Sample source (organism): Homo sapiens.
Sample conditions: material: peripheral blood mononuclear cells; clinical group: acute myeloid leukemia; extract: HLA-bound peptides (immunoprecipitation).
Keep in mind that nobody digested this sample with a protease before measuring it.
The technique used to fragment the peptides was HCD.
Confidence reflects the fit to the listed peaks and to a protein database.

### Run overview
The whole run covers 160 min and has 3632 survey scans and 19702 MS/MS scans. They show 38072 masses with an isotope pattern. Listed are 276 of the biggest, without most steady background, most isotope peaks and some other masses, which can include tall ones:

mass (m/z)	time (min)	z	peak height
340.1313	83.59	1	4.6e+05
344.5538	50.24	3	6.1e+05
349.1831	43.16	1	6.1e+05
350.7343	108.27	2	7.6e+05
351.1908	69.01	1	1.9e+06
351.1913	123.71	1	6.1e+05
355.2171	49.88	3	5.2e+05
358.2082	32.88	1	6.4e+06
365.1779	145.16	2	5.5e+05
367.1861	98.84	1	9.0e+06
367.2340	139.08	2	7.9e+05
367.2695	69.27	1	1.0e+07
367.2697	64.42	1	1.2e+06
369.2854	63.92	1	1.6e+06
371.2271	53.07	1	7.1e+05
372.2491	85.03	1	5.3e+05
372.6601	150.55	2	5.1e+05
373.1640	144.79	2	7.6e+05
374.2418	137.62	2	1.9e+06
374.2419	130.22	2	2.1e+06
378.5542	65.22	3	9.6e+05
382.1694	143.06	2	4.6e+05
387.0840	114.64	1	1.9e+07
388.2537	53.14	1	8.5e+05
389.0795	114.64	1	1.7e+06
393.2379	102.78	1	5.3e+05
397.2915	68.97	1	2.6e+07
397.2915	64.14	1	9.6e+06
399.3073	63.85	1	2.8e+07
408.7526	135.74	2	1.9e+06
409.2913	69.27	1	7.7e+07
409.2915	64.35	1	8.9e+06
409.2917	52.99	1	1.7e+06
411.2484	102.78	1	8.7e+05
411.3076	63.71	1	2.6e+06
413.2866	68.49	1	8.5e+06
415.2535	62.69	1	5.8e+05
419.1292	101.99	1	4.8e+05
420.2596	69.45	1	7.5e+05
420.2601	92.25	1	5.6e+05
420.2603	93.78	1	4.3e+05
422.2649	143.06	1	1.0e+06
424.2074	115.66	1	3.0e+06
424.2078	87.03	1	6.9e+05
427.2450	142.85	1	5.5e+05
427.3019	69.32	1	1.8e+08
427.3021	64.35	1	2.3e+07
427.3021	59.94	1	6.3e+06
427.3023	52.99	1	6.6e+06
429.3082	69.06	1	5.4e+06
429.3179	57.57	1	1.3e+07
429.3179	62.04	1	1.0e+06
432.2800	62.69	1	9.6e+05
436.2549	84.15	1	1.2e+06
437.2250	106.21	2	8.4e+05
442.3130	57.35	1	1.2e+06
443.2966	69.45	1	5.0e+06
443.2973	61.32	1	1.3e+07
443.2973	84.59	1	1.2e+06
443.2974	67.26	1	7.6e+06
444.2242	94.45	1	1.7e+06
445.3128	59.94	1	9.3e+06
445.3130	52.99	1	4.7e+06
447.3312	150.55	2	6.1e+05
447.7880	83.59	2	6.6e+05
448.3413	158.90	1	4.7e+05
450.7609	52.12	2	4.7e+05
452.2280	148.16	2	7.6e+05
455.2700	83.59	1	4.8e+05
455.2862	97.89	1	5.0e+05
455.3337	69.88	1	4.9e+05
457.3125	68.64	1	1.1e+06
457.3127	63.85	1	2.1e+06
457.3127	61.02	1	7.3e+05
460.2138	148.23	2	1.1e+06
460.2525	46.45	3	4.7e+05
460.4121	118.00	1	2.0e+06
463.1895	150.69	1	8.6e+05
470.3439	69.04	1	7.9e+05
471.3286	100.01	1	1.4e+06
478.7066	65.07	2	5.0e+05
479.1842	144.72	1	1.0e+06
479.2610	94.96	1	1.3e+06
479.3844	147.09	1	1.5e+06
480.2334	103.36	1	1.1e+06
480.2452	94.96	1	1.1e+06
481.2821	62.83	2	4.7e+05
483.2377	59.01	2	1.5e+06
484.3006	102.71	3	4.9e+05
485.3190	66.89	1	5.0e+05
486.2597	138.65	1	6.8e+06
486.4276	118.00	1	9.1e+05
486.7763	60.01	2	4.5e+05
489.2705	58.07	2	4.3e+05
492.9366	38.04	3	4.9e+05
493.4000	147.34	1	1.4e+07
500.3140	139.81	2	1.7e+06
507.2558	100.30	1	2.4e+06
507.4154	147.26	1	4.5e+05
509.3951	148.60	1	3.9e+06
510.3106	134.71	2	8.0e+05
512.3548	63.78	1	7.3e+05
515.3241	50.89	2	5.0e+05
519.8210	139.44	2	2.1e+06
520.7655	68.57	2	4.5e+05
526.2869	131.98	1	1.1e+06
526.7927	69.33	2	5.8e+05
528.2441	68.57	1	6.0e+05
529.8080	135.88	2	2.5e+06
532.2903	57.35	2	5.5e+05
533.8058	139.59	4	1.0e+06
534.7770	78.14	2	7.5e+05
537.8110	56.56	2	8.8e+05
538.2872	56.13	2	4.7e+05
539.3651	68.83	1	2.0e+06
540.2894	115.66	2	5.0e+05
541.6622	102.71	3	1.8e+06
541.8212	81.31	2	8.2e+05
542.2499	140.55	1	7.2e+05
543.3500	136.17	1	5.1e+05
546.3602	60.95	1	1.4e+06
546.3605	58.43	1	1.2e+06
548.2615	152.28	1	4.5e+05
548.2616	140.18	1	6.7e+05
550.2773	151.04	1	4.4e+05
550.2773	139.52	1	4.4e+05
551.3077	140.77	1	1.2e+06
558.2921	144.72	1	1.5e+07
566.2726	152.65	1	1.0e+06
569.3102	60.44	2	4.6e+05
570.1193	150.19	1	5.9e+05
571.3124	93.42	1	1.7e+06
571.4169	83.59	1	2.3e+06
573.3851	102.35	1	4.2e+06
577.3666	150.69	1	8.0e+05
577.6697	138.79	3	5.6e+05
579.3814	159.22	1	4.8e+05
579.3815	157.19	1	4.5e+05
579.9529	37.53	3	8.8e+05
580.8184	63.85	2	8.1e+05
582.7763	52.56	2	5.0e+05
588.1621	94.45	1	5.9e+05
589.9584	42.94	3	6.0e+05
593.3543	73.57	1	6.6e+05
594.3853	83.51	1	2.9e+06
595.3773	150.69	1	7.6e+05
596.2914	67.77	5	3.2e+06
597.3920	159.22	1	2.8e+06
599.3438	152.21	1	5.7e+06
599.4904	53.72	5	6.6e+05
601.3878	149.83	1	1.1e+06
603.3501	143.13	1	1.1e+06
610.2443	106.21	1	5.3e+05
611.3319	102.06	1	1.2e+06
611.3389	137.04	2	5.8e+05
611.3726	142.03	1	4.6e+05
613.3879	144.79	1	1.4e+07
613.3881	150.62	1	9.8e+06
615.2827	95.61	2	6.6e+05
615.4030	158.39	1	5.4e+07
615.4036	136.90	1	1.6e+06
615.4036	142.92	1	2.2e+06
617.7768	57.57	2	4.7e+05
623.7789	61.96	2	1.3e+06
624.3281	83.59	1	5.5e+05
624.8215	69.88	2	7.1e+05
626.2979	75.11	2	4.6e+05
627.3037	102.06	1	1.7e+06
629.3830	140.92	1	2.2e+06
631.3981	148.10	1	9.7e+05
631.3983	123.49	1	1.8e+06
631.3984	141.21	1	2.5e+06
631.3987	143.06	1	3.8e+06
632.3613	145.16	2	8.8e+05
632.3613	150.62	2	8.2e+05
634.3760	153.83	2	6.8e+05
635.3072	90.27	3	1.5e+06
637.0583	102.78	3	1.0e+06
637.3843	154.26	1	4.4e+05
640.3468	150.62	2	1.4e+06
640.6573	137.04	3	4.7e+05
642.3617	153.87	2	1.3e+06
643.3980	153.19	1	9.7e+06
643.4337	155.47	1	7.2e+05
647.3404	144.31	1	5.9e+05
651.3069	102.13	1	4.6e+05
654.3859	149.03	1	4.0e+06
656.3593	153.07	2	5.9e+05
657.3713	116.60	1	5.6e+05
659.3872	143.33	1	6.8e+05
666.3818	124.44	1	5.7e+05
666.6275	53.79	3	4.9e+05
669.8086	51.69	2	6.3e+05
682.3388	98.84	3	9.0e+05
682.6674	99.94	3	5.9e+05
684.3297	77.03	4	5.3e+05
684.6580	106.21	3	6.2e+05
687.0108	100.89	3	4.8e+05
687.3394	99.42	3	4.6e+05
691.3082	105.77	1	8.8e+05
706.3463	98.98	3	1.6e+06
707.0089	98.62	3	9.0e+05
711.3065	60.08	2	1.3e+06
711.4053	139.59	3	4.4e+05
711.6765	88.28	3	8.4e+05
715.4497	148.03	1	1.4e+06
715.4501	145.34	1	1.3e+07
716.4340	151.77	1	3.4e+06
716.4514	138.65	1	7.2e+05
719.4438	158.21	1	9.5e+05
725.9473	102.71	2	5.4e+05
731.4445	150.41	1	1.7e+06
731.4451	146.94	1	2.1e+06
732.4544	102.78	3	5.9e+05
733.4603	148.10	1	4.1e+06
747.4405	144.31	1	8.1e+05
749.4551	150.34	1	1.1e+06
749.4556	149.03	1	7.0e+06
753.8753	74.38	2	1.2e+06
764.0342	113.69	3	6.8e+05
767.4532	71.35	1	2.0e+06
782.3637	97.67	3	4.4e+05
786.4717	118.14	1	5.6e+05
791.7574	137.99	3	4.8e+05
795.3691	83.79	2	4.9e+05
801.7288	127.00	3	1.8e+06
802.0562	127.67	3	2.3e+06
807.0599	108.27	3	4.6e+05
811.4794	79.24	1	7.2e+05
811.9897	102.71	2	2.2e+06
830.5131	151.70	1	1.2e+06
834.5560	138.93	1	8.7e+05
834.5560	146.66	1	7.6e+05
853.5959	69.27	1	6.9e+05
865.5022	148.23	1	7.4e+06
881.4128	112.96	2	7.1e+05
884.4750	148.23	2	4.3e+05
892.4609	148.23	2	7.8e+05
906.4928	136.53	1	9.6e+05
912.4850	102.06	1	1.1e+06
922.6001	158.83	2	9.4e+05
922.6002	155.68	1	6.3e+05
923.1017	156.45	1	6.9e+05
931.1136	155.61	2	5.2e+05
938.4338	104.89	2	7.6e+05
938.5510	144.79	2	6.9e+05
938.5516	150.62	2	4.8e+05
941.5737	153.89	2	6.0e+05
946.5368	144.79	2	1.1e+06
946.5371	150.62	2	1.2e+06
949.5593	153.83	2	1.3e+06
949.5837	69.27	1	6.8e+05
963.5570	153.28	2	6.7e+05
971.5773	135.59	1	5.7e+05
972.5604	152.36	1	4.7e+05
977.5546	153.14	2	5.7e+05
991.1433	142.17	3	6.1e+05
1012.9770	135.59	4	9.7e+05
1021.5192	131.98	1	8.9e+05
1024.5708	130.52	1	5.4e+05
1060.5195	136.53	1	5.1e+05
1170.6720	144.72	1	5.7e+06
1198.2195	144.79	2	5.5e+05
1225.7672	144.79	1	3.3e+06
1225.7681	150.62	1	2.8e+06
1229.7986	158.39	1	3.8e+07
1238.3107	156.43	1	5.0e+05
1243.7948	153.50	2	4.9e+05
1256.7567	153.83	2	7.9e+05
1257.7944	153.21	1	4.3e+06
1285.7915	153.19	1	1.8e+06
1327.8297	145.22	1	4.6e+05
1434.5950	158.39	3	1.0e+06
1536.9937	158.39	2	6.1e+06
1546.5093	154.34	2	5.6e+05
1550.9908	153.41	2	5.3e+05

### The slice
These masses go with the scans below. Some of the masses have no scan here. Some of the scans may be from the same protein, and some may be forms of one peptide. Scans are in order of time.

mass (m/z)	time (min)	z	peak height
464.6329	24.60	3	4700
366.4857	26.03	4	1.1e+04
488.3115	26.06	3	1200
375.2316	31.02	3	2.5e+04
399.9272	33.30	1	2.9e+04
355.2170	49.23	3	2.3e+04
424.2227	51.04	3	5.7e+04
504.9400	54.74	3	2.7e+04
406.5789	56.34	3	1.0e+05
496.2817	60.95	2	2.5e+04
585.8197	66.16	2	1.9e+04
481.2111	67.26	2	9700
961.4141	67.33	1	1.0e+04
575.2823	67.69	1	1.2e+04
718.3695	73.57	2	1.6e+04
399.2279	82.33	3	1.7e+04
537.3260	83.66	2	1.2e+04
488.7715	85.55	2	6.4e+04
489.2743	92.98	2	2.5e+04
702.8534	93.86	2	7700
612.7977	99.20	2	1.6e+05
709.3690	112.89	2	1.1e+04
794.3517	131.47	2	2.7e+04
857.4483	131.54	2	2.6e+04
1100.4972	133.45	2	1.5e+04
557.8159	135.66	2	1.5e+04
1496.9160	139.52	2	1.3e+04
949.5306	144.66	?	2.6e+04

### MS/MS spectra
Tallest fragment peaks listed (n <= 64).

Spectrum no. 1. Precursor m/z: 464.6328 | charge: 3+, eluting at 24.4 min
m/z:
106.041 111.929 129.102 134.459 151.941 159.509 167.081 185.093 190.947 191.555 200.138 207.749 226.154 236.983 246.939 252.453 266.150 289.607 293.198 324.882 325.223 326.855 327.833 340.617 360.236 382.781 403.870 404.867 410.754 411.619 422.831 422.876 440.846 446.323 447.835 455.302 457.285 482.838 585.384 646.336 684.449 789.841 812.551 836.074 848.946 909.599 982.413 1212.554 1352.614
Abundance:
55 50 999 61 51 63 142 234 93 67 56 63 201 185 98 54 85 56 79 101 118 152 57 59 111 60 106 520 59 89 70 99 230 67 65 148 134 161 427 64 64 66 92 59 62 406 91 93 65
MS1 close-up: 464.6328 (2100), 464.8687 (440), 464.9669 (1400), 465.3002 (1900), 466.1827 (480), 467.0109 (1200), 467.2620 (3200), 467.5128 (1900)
Identified fragments: y3 at 360.236, y5 at 585.384, y5 2+ at 293.198, y6 at 684.449, y7 at 812.551, y8 at 909.599, y8 2+ at 455.302, b2 at 200.138, y1-H2O at 129.102, internal-VPK at 325.223
Proposed peptide: AKPSVPKVPKGRK
Match probability: 0.99

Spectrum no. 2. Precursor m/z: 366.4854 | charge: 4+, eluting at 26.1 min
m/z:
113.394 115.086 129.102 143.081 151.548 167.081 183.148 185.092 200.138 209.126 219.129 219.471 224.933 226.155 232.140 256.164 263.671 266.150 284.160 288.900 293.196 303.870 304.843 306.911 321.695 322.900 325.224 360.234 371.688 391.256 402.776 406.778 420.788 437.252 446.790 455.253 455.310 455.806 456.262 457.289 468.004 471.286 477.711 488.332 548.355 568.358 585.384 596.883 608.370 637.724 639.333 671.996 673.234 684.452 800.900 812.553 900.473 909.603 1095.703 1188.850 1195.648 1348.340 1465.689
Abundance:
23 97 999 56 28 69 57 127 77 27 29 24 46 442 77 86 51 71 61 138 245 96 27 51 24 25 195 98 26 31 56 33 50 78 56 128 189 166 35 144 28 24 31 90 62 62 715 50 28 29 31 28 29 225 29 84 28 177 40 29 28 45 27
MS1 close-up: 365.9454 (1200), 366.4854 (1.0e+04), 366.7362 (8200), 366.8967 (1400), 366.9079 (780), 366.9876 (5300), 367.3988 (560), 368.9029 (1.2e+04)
Relative to scan 1, the neutral mass is about 71.04 Da heavier. Recurring here: scan 1's y3, y5, y5 2+, y6, y7, y8 and y8 2+.
Identified fragments: y3 at 360.234, y4 at 488.332, y5 at 585.384, y5 2+ at 293.196, y6 at 684.452, y7 at 812.553, y7 2+ at 406.778, y8 at 909.603, y8 2+ at 455.310, y8 3+ at 303.870, y10 at 1095.703, y10 2+ at 548.355, y11 2+ at 596.883, b2 at 143.081, y1-H2O at 129.102, y5-NH3 at 568.358, y8-NH3 2+ at 446.790, b5-H2O at 437.252, b5-H2O 2+ at 219.129, a2 at 115.086, internal-PS-H2O at 167.081, internal-PS at 185.092, internal-AK at 200.138, internal-KP at 226.155, internal-PSV-H2O at 266.150, internal-PSV at 284.160, internal-VPK at 325.224
Proposed peptide: AAKPSVPKVPKGRK
Match probability: 0.99

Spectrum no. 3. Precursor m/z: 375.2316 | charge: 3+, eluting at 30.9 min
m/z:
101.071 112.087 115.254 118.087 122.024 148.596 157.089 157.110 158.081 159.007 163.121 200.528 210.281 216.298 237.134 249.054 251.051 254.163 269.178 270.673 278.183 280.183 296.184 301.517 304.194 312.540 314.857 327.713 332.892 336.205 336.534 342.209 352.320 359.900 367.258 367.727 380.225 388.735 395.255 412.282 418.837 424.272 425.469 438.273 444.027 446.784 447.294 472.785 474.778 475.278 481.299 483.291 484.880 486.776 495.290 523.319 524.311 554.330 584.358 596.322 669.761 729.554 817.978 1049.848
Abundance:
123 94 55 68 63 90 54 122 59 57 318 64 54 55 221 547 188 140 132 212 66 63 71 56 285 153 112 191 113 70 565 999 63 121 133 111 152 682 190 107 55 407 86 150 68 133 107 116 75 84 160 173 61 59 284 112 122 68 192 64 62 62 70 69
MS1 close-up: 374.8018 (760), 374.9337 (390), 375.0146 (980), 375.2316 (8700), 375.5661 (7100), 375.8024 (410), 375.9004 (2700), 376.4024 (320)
Identified fragments: y1 at 118.087, y5 at 584.358, b2 2+ at 157.110, b3 at 412.282, b4 2+ at 270.673, b7 2+ at 446.784, b2-NH3 at 296.184, b2-NH3 2+ at 148.596, b3-NH3 at 395.255, b4-NH3 at 523.319, b6-NH3 2+ at 388.735, b7-NH3 2+ at 438.273, b8-NH3 2+ at 495.290, Imm-Q at 101.071, Imm-R-NH3 at 112.087
Proposed peptide: RRVQPRVNV
Match probability: 0.99

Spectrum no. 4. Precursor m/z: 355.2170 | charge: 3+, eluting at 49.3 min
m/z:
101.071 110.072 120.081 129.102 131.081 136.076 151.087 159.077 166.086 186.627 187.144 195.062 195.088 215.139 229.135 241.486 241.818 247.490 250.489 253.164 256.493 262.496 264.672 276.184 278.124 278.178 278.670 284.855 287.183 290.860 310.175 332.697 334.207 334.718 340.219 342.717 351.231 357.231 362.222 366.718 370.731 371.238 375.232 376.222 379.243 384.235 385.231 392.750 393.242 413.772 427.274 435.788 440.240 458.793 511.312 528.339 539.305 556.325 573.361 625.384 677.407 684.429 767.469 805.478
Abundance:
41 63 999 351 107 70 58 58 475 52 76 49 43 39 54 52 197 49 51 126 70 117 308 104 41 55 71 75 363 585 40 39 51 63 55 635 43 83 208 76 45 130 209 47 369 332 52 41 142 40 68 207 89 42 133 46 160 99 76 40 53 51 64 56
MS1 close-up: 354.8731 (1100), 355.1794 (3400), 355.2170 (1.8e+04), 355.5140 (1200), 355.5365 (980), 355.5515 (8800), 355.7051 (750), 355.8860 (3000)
Identified fragments: y1 at 166.086, y7 2+ at 376.222, b4 2+ at 229.135, b5 2+ at 278.670, b6 at 684.429, b6 2+ at 342.717, b7 2+ at 393.242, b4-NH3 at 440.240, b5-NH3 at 539.305, b6-NH3 2+ at 334.207, b7-H2O at 767.469, b7-H2O 2+ at 384.235, Imm-F at 120.081
Proposed peptide: RRSGVKTLF
Match probability: 0.99

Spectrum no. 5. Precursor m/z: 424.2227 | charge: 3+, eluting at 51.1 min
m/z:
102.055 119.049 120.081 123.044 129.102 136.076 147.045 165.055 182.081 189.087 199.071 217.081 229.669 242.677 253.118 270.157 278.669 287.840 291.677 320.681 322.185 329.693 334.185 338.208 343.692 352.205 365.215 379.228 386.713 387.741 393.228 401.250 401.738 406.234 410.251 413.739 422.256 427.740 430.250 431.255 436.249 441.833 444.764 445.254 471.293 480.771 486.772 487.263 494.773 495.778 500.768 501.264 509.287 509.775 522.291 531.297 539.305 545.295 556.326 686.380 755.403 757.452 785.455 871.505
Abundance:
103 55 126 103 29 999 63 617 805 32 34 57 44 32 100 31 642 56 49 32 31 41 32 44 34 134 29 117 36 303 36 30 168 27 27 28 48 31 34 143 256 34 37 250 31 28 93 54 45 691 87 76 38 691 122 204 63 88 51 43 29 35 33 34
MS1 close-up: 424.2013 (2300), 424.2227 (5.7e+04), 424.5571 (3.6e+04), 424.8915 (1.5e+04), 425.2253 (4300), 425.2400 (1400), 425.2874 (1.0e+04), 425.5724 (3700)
Identified fragments: y1 at 182.081, y2 at 253.118, b4 at 556.326, b4 2+ at 278.669, b5 2+ at 352.205, b6 2+ at 401.738, b7 2+ at 445.254, b8 2+ at 509.775, b9 2+ at 545.295, b4-NH3 at 539.305, b4-NH3 2+ at 270.157, b5-NH3 at 686.380, b5-NH3 2+ at 343.692, b6-NH3 2+ at 393.228, b7-H2O 2+ at 436.249, b8-H2O 2+ at 500.768, b8-NH3 2+ at 501.264, internal-SE-CO at 189.087, internal-SE-H2O at 199.071, internal-SE at 217.081, Imm-E at 102.055, Imm-F at 120.081, Imm-Y at 136.076
Proposed peptide: RRKDFVSEAY
Match probability: 0.99

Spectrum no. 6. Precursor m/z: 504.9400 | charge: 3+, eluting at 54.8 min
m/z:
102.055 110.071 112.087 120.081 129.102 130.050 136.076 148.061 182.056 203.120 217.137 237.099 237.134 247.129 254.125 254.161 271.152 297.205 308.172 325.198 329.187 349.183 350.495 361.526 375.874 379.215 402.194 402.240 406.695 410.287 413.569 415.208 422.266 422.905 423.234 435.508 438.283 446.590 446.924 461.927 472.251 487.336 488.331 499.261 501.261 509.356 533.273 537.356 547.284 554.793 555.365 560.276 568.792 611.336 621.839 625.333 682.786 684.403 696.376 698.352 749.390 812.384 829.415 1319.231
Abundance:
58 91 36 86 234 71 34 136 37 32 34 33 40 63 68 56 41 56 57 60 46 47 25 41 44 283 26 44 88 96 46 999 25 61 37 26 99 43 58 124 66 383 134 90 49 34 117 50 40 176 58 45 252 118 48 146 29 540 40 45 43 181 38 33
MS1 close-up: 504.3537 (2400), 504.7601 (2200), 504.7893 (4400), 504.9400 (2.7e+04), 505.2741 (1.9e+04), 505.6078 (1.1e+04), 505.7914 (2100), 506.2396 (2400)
Identified fragments: y1 at 148.061, y2 at 247.129, y6 at 684.403, y11 2+ at 621.839, b2 at 271.152, b3 at 402.194, b4 at 501.261, b5 2+ at 329.187, b7 at 829.415, b7 2+ at 415.208, y1-H2O at 130.050, b2-NH3 at 254.125, b6-H2O at 696.376, b6-NH3 2+ at 349.183, b7-NH3 at 812.384, b7-NH3 2+ at 406.695, b9-NH3 2+ at 533.273, b10-NH3 2+ at 568.792, b11-NH3 2+ at 625.333, p-NH3 3+ at 499.261, internal-PR at 254.161, internal-PRA at 325.198, internal-PRAI at 438.283, internal-PRAIV at 537.356, Imm-E at 102.055, Imm-R-NH3 at 112.087
Proposed peptide: NRMVRGDPRAIVE
Match probability: 0.99

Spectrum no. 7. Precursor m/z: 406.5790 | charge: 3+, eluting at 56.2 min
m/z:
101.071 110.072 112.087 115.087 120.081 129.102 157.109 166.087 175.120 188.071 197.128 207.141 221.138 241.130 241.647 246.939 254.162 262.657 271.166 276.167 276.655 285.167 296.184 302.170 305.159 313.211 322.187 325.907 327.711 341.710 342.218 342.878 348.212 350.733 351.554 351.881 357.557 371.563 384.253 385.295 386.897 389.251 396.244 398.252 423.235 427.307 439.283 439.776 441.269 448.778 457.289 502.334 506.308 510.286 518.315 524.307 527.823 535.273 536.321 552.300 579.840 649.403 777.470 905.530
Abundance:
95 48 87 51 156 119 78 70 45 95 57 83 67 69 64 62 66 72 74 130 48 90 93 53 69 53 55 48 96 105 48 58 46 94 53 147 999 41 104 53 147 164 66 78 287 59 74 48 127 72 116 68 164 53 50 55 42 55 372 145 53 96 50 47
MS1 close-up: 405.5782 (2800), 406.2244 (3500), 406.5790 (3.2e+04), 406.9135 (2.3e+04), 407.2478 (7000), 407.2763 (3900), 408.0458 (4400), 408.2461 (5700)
Identified fragments: nothing assigned
Proposed peptide: not identified

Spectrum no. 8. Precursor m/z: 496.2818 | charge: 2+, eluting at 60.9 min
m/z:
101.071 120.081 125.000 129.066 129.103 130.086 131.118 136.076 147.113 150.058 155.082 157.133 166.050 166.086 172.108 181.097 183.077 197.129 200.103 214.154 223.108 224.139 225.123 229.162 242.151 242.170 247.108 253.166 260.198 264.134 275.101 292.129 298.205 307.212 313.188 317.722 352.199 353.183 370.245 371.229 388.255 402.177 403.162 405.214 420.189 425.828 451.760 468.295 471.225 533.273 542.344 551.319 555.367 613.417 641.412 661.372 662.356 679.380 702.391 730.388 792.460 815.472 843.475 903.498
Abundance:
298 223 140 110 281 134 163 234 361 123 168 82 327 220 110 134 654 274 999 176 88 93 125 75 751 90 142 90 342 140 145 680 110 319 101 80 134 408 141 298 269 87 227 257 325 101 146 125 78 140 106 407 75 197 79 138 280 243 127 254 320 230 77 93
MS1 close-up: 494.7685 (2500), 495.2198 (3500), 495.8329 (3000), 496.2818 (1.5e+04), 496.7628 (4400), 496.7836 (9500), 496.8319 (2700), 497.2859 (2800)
Identified fragments: y1 at 147.113, y2 at 260.198, y5 at 551.319, y6 at 679.380, y7 at 792.460, b2 at 200.103, b3 at 313.188, y1-H2O at 129.103, y1-NH3 at 130.086, y6-NH3 at 662.356, b2-NH3 at 183.077, a1 at 101.071, a2 at 172.108, internal-GAY at 292.129, internal-GAYL at 405.214, internal-QGAY at 420.189, Imm-Y at 136.076
Proposed peptide: QALQGAYLK
Match probability: 0.98

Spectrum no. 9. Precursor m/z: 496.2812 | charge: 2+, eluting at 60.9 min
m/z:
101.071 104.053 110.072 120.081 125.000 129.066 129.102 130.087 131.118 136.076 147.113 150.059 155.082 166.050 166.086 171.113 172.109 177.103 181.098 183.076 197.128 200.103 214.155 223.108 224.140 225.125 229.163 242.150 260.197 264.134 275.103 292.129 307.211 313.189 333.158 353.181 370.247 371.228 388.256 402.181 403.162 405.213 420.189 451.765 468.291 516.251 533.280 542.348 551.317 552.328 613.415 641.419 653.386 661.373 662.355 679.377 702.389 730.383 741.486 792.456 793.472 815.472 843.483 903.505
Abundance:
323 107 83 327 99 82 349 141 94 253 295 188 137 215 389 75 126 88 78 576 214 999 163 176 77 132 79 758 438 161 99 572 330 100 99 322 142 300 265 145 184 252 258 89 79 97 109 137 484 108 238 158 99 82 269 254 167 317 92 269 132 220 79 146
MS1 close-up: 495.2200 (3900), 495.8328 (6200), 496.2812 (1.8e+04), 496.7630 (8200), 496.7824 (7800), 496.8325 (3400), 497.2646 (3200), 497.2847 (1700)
The same precursor as scan 8 and at about the same time. Recurring here: that scan's b2, b3, y1, y2, y5, y6 and y7.
Identified fragments: y1 at 147.113, y2 at 260.197, y5 at 551.317, y6 at 679.377, y7 at 792.456, b2 at 200.103, b3 at 313.189, y1-H2O at 129.102, y1-NH3 at 130.087, y6-NH3 at 662.355, b2-NH3 at 183.076, a1 at 101.071, a2 at 172.109, internal-GAY at 292.129, internal-GAYL at 405.213, internal-QGAY at 420.189, Imm-Y at 136.076
Proposed peptide: QALQGAYLK
Match probability: 0.99

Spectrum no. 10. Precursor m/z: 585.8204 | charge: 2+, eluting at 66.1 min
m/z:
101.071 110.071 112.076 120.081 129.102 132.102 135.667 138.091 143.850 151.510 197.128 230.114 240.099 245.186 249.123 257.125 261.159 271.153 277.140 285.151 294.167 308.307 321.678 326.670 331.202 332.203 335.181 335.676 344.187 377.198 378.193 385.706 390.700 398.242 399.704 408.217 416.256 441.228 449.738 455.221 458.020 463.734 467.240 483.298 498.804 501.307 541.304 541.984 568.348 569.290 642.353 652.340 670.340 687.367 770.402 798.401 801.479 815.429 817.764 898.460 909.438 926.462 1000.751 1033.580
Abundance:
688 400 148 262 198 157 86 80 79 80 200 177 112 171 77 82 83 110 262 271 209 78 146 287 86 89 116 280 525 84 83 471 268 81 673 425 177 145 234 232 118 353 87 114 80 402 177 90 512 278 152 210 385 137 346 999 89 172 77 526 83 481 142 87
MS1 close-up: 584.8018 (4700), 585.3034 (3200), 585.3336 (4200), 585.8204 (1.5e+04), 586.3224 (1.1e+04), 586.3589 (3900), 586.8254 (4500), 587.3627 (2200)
Identified fragments: y1 at 132.102, y2 at 245.186, y4 at 501.307, y8 at 1033.580, b2 at 294.167, b4 at 569.290, b4 2+ at 285.151, b5 at 670.340, b5 2+ at 335.676, b6 at 798.401, b6 2+ at 399.704, b7 at 926.462, b7 2+ at 463.734, b2-NH3 at 277.140, b5-H2O at 652.340, b5-H2O 2+ at 326.670, b6-H2O 2+ at 390.700, b7-NH3 at 909.438, b7-NH3 2+ at 455.221, a4 at 541.304, a6 at 770.402, a7 at 898.460, internal-QT at 230.114, internal-QQ at 257.125, Imm-Q at 101.071, Imm-H at 110.071, Imm-F at 120.081
Proposed peptide: HRFQTQQLL
Match probability: 0.99

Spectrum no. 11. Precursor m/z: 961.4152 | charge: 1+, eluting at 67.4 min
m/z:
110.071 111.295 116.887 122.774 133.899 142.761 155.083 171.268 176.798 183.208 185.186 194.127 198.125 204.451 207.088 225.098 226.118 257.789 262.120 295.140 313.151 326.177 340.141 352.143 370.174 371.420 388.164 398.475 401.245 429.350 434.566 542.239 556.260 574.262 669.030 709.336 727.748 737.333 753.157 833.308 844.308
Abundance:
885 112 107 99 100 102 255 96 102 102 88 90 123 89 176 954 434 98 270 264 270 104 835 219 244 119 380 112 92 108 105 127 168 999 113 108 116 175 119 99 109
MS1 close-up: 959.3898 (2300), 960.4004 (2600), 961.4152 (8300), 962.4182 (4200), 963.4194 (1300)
Identified fragments: y2 at 262.120, y6 at 574.262, y7 at 737.333, b2 at 225.098, b3 at 388.164, b5 at 542.239, y6-H2O at 556.260, internal-PG at 155.083, internal-PGA at 226.118, internal-PGAS at 313.151, internal-PGASG at 370.174, Imm-H at 110.071
Proposed peptide: HSYPGASGW
Match probability: 0.98

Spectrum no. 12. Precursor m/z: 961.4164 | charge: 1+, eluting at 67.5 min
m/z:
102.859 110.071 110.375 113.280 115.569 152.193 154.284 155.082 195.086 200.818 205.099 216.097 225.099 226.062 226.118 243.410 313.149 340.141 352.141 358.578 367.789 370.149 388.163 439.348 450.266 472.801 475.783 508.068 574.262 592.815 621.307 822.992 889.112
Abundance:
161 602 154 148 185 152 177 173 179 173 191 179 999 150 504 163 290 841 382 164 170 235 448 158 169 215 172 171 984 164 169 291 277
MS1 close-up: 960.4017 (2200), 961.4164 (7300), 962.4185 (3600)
The same precursor as scan 11 and at about the same time. Recurring here: that scan's b2, b3 and y6.
Identified fragments: y1 at 205.099, y6 at 574.262, b2 at 225.099, b3 at 388.163, internal-GAS at 216.097, internal-PGA at 226.118, internal-PGAS at 313.149, Imm-H at 110.071
Proposed peptide: HSYPGASGW
Match probability: 0.90

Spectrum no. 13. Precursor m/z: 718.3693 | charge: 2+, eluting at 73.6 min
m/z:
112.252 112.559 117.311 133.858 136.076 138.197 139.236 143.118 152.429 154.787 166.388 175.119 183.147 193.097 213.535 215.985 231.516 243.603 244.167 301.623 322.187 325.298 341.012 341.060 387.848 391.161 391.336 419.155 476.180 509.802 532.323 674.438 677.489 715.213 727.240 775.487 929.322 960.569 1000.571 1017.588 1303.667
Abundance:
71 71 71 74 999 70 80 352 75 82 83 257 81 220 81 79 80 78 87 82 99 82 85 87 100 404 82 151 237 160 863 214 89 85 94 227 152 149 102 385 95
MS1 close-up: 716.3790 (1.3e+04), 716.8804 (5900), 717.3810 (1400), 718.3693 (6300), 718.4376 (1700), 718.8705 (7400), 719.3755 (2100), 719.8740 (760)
Identified fragments: nothing assigned
Proposed peptide: none found

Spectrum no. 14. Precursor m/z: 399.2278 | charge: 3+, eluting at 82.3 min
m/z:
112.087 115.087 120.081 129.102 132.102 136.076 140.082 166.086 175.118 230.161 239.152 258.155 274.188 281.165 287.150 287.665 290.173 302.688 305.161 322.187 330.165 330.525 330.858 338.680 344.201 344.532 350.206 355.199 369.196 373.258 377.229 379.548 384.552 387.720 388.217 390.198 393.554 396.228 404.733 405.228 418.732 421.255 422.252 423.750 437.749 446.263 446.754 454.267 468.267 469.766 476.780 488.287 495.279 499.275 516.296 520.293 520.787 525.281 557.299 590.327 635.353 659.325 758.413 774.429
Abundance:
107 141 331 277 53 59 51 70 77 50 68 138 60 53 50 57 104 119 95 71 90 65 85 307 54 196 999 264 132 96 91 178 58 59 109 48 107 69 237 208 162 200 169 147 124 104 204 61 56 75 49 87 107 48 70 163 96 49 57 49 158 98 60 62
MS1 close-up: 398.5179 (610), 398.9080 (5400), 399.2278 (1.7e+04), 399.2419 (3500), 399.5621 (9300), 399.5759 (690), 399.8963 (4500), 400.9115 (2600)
Identified fragments: y1 at 166.086, y2 at 322.187, y3 at 421.255, y5 at 635.353, y6 2+ at 396.228, y7 2+ at 469.766, y8 2+ at 520.293, b2 at 258.155, b3 at 405.228, b4 2+ at 281.165, b5 2+ at 338.680, b6 2+ at 388.217, b7 2+ at 437.749, y2-NH3 at 305.161, y6-NH3 at 774.429, y6-NH3 2+ at 387.720, b5-NH3 at 659.325, b5-NH3 2+ at 330.165, a2 at 230.161, a3 at 377.229, p-NH3 3+ at 393.554, Imm-R-NH3 at 112.087, Imm-F at 120.081
Proposed peptide: RTFRDVVRF
Match probability: 0.99

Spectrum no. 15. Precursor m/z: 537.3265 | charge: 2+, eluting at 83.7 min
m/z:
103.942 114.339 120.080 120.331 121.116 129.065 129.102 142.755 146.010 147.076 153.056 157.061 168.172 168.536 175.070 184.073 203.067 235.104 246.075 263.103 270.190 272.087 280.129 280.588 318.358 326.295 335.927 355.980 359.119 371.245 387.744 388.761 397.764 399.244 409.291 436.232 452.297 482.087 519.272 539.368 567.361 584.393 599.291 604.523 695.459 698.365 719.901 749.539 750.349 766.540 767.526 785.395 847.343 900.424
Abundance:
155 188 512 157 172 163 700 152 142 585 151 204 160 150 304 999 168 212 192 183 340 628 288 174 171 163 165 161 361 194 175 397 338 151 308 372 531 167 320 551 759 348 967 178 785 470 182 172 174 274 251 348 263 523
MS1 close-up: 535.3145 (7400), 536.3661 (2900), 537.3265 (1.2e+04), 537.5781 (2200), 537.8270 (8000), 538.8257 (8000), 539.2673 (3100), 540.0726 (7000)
Identified fragments: y2 at 280.129, b2 at 270.190, b3 at 371.245, b5 at 567.361, b6 at 695.459, b7 2+ at 397.764, y2-NH3 at 263.103, b7-H2O 2+ at 388.761, a5 at 539.368, Imm-F at 120.080
Proposed peptide: IRTPVKVNF
Match probability: 0.95

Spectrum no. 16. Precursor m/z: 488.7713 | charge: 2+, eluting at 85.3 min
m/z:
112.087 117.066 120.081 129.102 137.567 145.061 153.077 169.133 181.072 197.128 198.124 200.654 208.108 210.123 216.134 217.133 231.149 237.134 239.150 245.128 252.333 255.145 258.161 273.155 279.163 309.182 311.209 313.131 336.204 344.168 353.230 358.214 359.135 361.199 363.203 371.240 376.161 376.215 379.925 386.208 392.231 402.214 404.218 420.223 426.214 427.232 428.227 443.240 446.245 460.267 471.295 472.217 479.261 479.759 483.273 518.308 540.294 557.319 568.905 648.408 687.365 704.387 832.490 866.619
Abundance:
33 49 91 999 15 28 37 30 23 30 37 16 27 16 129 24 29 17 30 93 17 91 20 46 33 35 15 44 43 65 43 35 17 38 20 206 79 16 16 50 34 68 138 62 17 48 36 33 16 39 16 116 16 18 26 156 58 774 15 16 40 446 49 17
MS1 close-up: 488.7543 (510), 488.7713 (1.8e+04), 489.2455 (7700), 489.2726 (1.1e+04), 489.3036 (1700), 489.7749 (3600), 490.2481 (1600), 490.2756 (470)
Identified fragments: y2 at 361.199, y3 at 460.267, y4 at 557.319, y4 2+ at 279.163, y5 at 704.387, y6 at 832.490, b2 at 145.061, b3 at 273.155, b4 at 420.223, y2-NH3 at 344.168, y3-NH3 at 443.240, y4-NH3 at 540.294, y5-NH3 at 687.365, b3-H2O at 255.145, b4-H2O at 402.214, a2 at 117.066, a4 at 392.231, p-H2O 2+ at 479.759, internal-PV-CO at 169.133, internal-PV at 197.128, internal-SK-H2O at 198.124, internal-SK at 216.134, internal-FP-CO at 217.133, internal-FP at 245.128, internal-PVR at 353.230, internal-SKF at 363.203, Imm-R-NH3 at 112.087, Imm-F at 120.081
Proposed peptide: GSKFPVRW
Match probability: 0.99

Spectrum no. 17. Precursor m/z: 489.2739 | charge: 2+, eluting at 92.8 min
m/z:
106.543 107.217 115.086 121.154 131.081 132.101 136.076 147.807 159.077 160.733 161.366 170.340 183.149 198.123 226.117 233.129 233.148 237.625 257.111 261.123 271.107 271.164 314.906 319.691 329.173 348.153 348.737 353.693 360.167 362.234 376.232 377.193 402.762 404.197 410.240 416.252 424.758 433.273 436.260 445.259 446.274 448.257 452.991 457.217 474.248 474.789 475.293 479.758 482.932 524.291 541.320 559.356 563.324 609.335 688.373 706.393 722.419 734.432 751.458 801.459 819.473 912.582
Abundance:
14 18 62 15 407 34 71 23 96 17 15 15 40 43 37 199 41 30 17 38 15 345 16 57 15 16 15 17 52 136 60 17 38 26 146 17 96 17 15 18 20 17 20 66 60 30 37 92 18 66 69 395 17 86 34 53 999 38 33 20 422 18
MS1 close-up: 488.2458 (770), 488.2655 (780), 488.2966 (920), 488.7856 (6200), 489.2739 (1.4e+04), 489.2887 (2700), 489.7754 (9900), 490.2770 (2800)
Identified fragments: y1 at 132.101, y2 at 233.148, y5 at 559.356, y6 at 722.419, y7 at 819.473, y7 2+ at 410.240, b2 at 159.077, y7-H2O at 801.459, a2 at 131.081, internal-PY-CO at 233.129, internal-PY at 261.123, internal-YGR at 377.193, internal-PYGR at 474.248, internal-PYGRIT at 688.373, Imm-Y at 136.076
Proposed peptide: SAPYGRITL
Match probability: 0.90

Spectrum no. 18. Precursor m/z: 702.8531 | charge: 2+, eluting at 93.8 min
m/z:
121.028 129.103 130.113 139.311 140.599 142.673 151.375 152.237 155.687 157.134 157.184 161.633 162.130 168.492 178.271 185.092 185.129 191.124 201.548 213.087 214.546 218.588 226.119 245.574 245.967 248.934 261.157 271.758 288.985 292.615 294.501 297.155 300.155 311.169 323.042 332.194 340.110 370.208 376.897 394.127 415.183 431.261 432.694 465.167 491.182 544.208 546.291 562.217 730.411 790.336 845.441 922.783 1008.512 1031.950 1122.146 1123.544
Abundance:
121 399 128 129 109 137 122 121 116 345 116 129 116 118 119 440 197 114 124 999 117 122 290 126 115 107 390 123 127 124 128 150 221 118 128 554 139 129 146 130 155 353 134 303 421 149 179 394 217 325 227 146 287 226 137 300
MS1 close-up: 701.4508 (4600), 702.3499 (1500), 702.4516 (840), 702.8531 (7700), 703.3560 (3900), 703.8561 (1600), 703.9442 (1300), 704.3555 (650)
Identified fragments: y2 at 261.157, y3 at 332.194, y4 at 431.261, y5 at 546.291, y7 at 730.411, y8 at 845.441, y9 at 1008.512, y10 at 1123.544, b2 at 185.129, y1-H2O at 129.103, a2 at 157.134, internal-DAL at 300.155, internal-DYD at 394.127, internal-DALD at 415.183, internal-DYDA at 465.167, internal-PDYD at 491.182, internal-PDYDA at 562.217
Proposed peptide: LAPDYDALDVANK
Match probability: 0.99

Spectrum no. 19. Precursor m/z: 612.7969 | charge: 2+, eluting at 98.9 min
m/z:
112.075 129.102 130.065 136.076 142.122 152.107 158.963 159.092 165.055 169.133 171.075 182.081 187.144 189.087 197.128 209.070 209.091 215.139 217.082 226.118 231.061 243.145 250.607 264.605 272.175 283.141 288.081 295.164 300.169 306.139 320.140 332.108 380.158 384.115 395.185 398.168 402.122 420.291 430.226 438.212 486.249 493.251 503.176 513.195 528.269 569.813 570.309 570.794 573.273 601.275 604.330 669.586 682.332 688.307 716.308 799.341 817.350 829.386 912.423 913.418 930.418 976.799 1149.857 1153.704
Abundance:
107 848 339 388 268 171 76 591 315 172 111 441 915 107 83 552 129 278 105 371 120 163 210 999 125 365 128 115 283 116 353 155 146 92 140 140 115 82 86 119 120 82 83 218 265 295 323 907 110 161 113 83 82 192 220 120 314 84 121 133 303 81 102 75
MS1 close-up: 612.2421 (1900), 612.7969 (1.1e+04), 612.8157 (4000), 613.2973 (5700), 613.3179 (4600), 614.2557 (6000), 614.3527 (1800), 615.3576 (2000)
Identified fragments: nothing assigned
Proposed peptide: no peptide assigned

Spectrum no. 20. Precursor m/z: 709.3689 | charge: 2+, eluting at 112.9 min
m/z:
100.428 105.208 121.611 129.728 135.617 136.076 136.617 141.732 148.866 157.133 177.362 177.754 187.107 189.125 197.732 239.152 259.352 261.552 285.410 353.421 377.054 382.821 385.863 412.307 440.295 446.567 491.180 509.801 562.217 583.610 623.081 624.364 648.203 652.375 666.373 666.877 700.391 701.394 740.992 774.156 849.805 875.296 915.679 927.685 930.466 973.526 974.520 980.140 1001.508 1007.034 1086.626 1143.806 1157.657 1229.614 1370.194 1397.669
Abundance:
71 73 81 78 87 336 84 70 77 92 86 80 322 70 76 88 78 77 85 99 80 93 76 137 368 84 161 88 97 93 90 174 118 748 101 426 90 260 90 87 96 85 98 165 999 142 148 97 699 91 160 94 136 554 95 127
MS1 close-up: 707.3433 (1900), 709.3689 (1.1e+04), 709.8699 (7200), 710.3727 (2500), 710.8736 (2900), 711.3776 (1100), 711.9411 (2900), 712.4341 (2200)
Identified fragments: y2 at 189.125, b4 at 440.295, b6 at 652.375, b8 at 930.466, b9 at 1001.508, b11 at 1229.614, b2-NH3 at 239.152, internal-PDYD at 491.180, internal-PDYDA at 562.217, Imm-Y at 136.076
Proposed peptide: VRLAPDYDALDVA
Match probability: 0.90

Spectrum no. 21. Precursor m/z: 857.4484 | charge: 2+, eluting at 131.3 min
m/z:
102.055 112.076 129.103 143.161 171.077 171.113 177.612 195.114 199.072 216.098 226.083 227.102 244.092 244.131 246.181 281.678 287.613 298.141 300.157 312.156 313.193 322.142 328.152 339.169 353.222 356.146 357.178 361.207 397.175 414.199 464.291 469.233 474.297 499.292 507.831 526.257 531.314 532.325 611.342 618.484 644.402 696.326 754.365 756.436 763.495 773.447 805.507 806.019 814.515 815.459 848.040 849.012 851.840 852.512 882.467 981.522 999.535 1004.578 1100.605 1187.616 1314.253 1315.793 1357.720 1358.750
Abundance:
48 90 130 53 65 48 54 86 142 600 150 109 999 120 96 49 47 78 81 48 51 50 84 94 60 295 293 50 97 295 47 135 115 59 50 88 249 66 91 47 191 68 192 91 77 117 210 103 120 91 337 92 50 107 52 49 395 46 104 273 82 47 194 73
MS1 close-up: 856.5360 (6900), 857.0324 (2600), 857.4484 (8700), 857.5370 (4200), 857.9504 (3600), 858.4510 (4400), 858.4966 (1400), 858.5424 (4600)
Identified fragments: nothing assigned
Proposed peptide: unknown

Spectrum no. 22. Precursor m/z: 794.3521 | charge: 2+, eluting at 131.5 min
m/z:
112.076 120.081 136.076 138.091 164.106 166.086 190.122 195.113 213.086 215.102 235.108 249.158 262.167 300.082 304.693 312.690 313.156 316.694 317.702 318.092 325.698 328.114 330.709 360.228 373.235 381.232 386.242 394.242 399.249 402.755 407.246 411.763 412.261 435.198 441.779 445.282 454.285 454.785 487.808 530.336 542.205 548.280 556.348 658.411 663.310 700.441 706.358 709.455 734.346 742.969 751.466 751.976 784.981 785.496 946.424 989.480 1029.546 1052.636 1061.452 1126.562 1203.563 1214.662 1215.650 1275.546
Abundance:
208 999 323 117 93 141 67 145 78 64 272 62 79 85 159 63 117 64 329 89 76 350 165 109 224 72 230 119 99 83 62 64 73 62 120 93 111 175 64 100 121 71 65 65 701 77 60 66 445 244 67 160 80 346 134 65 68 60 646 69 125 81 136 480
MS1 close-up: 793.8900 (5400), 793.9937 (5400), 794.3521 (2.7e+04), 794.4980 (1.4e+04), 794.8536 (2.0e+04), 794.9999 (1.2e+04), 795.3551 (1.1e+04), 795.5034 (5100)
Identified fragments: y1 at 166.086, y2 at 313.156, b3 at 435.198, b4 at 548.280, b5 at 663.310, b6 at 734.346, b8 at 946.424, b9 at 1061.452, b11 at 1275.546, internal-PDD at 328.114, internal-PDDVD at 542.205, Imm-F at 120.081, Imm-Y at 136.076
Proposed peptide: YRDLDAPDDVDFF
Match probability: 0.99

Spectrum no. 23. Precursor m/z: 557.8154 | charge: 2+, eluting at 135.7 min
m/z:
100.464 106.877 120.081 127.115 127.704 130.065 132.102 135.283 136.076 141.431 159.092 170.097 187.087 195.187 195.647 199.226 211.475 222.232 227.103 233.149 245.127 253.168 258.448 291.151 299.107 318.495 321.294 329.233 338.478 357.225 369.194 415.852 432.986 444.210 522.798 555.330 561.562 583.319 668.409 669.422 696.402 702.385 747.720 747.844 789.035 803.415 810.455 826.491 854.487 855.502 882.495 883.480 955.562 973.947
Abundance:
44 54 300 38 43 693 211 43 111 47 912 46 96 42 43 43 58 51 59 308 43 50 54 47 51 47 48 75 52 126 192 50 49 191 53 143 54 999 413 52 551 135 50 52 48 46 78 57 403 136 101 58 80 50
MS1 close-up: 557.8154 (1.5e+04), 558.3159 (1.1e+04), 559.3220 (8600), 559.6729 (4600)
Identified fragments: y1 at 132.102, y2 at 233.149, b3 at 357.225, b5 at 583.319, b6 at 696.402, a3 at 329.233, a6 at 668.409, internal-PE at 227.103, Imm-W at 159.092
Proposed peptide: RSLPEIWTL
Match probability: 0.99

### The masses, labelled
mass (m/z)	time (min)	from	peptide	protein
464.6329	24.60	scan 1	AKPSVPKVPKGRK	H1-10
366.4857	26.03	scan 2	AAKPSVPKVPKGRK	H1-10
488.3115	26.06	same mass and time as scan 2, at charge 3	AAKPSVPKVPKGRK	H1-10
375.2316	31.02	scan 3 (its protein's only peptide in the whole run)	RRVQPRVNV	HLA-DPB1 (rests on one peptide)
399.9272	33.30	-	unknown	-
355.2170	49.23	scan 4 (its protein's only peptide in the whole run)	RRSGVKTLF	RBKS (rests on one peptide)
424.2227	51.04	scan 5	RRKDFVSEAY	CYFIP1 (or a close relative)
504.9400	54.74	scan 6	NRMVRGDPRAIVE	SRRT
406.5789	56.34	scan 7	unknown	-
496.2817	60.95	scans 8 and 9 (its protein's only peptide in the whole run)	QALQGAYLK	STARD9 (rests on one peptide)
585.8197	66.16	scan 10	HRFQTQQLL	BTK
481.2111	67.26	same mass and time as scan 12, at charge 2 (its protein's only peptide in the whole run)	HSYPGASGW	TAOK1 (rests on one peptide)
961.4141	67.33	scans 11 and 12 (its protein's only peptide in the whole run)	HSYPGASGW	TAOK1 (rests on one peptide)
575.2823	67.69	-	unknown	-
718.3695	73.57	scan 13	unknown	-
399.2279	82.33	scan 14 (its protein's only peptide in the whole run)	RTFRDVVRF	PIK3R6 (rests on one peptide)
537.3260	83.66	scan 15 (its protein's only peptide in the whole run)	IRTPVKVNF	NFATC2 (rests on one peptide)
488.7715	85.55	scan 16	GSKFPVRW	BTK
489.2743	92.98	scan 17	SAPYGRITL	CYFIP1 (or a close relative)
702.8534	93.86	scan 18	LAPDYDALDVANK	RPL23A
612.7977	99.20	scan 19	unknown	-
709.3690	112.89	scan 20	VRLAPDYDALDVA	RPL23A
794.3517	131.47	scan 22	YRDLDAPDDVDFF	SRRT
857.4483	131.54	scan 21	unknown	-
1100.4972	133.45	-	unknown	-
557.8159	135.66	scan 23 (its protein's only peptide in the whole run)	RSLPEIWTL	ELP1 (rests on one peptide)
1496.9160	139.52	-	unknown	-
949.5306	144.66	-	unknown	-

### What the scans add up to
- Scans 1 and 2: 2 peptides of Histone H1.10 (H1-10, Q92522). These scans cover residues 200-213 of its 213 residues.
- Scans 5 and 17: 2 peptides of Cytoplasmic FMR1-interacting protein 1 (CYFIP1, Q7L576). These scans cover residues 148-157 and 833-841 of its 1253 residues. Each could also come from a close relative.
- Scans 6 and 22: 2 peptides of Serrate RNA effector molecule homolog (SRRT, Q9BXP5). These scans cover residues 851-876 of its 876 residues.
- Scans 10 and 16: 2 peptides of Tyrosine-protein kinase BTK (BTK, Q06187). These scans cover residues 491-499 and 556-563 of its 659 residues.
- Scans 18 and 20: 2 peptides of Large ribosomal subunit protein uL23 (RPL23A, P62750). These scans cover residues 138-152 of its 156 residues.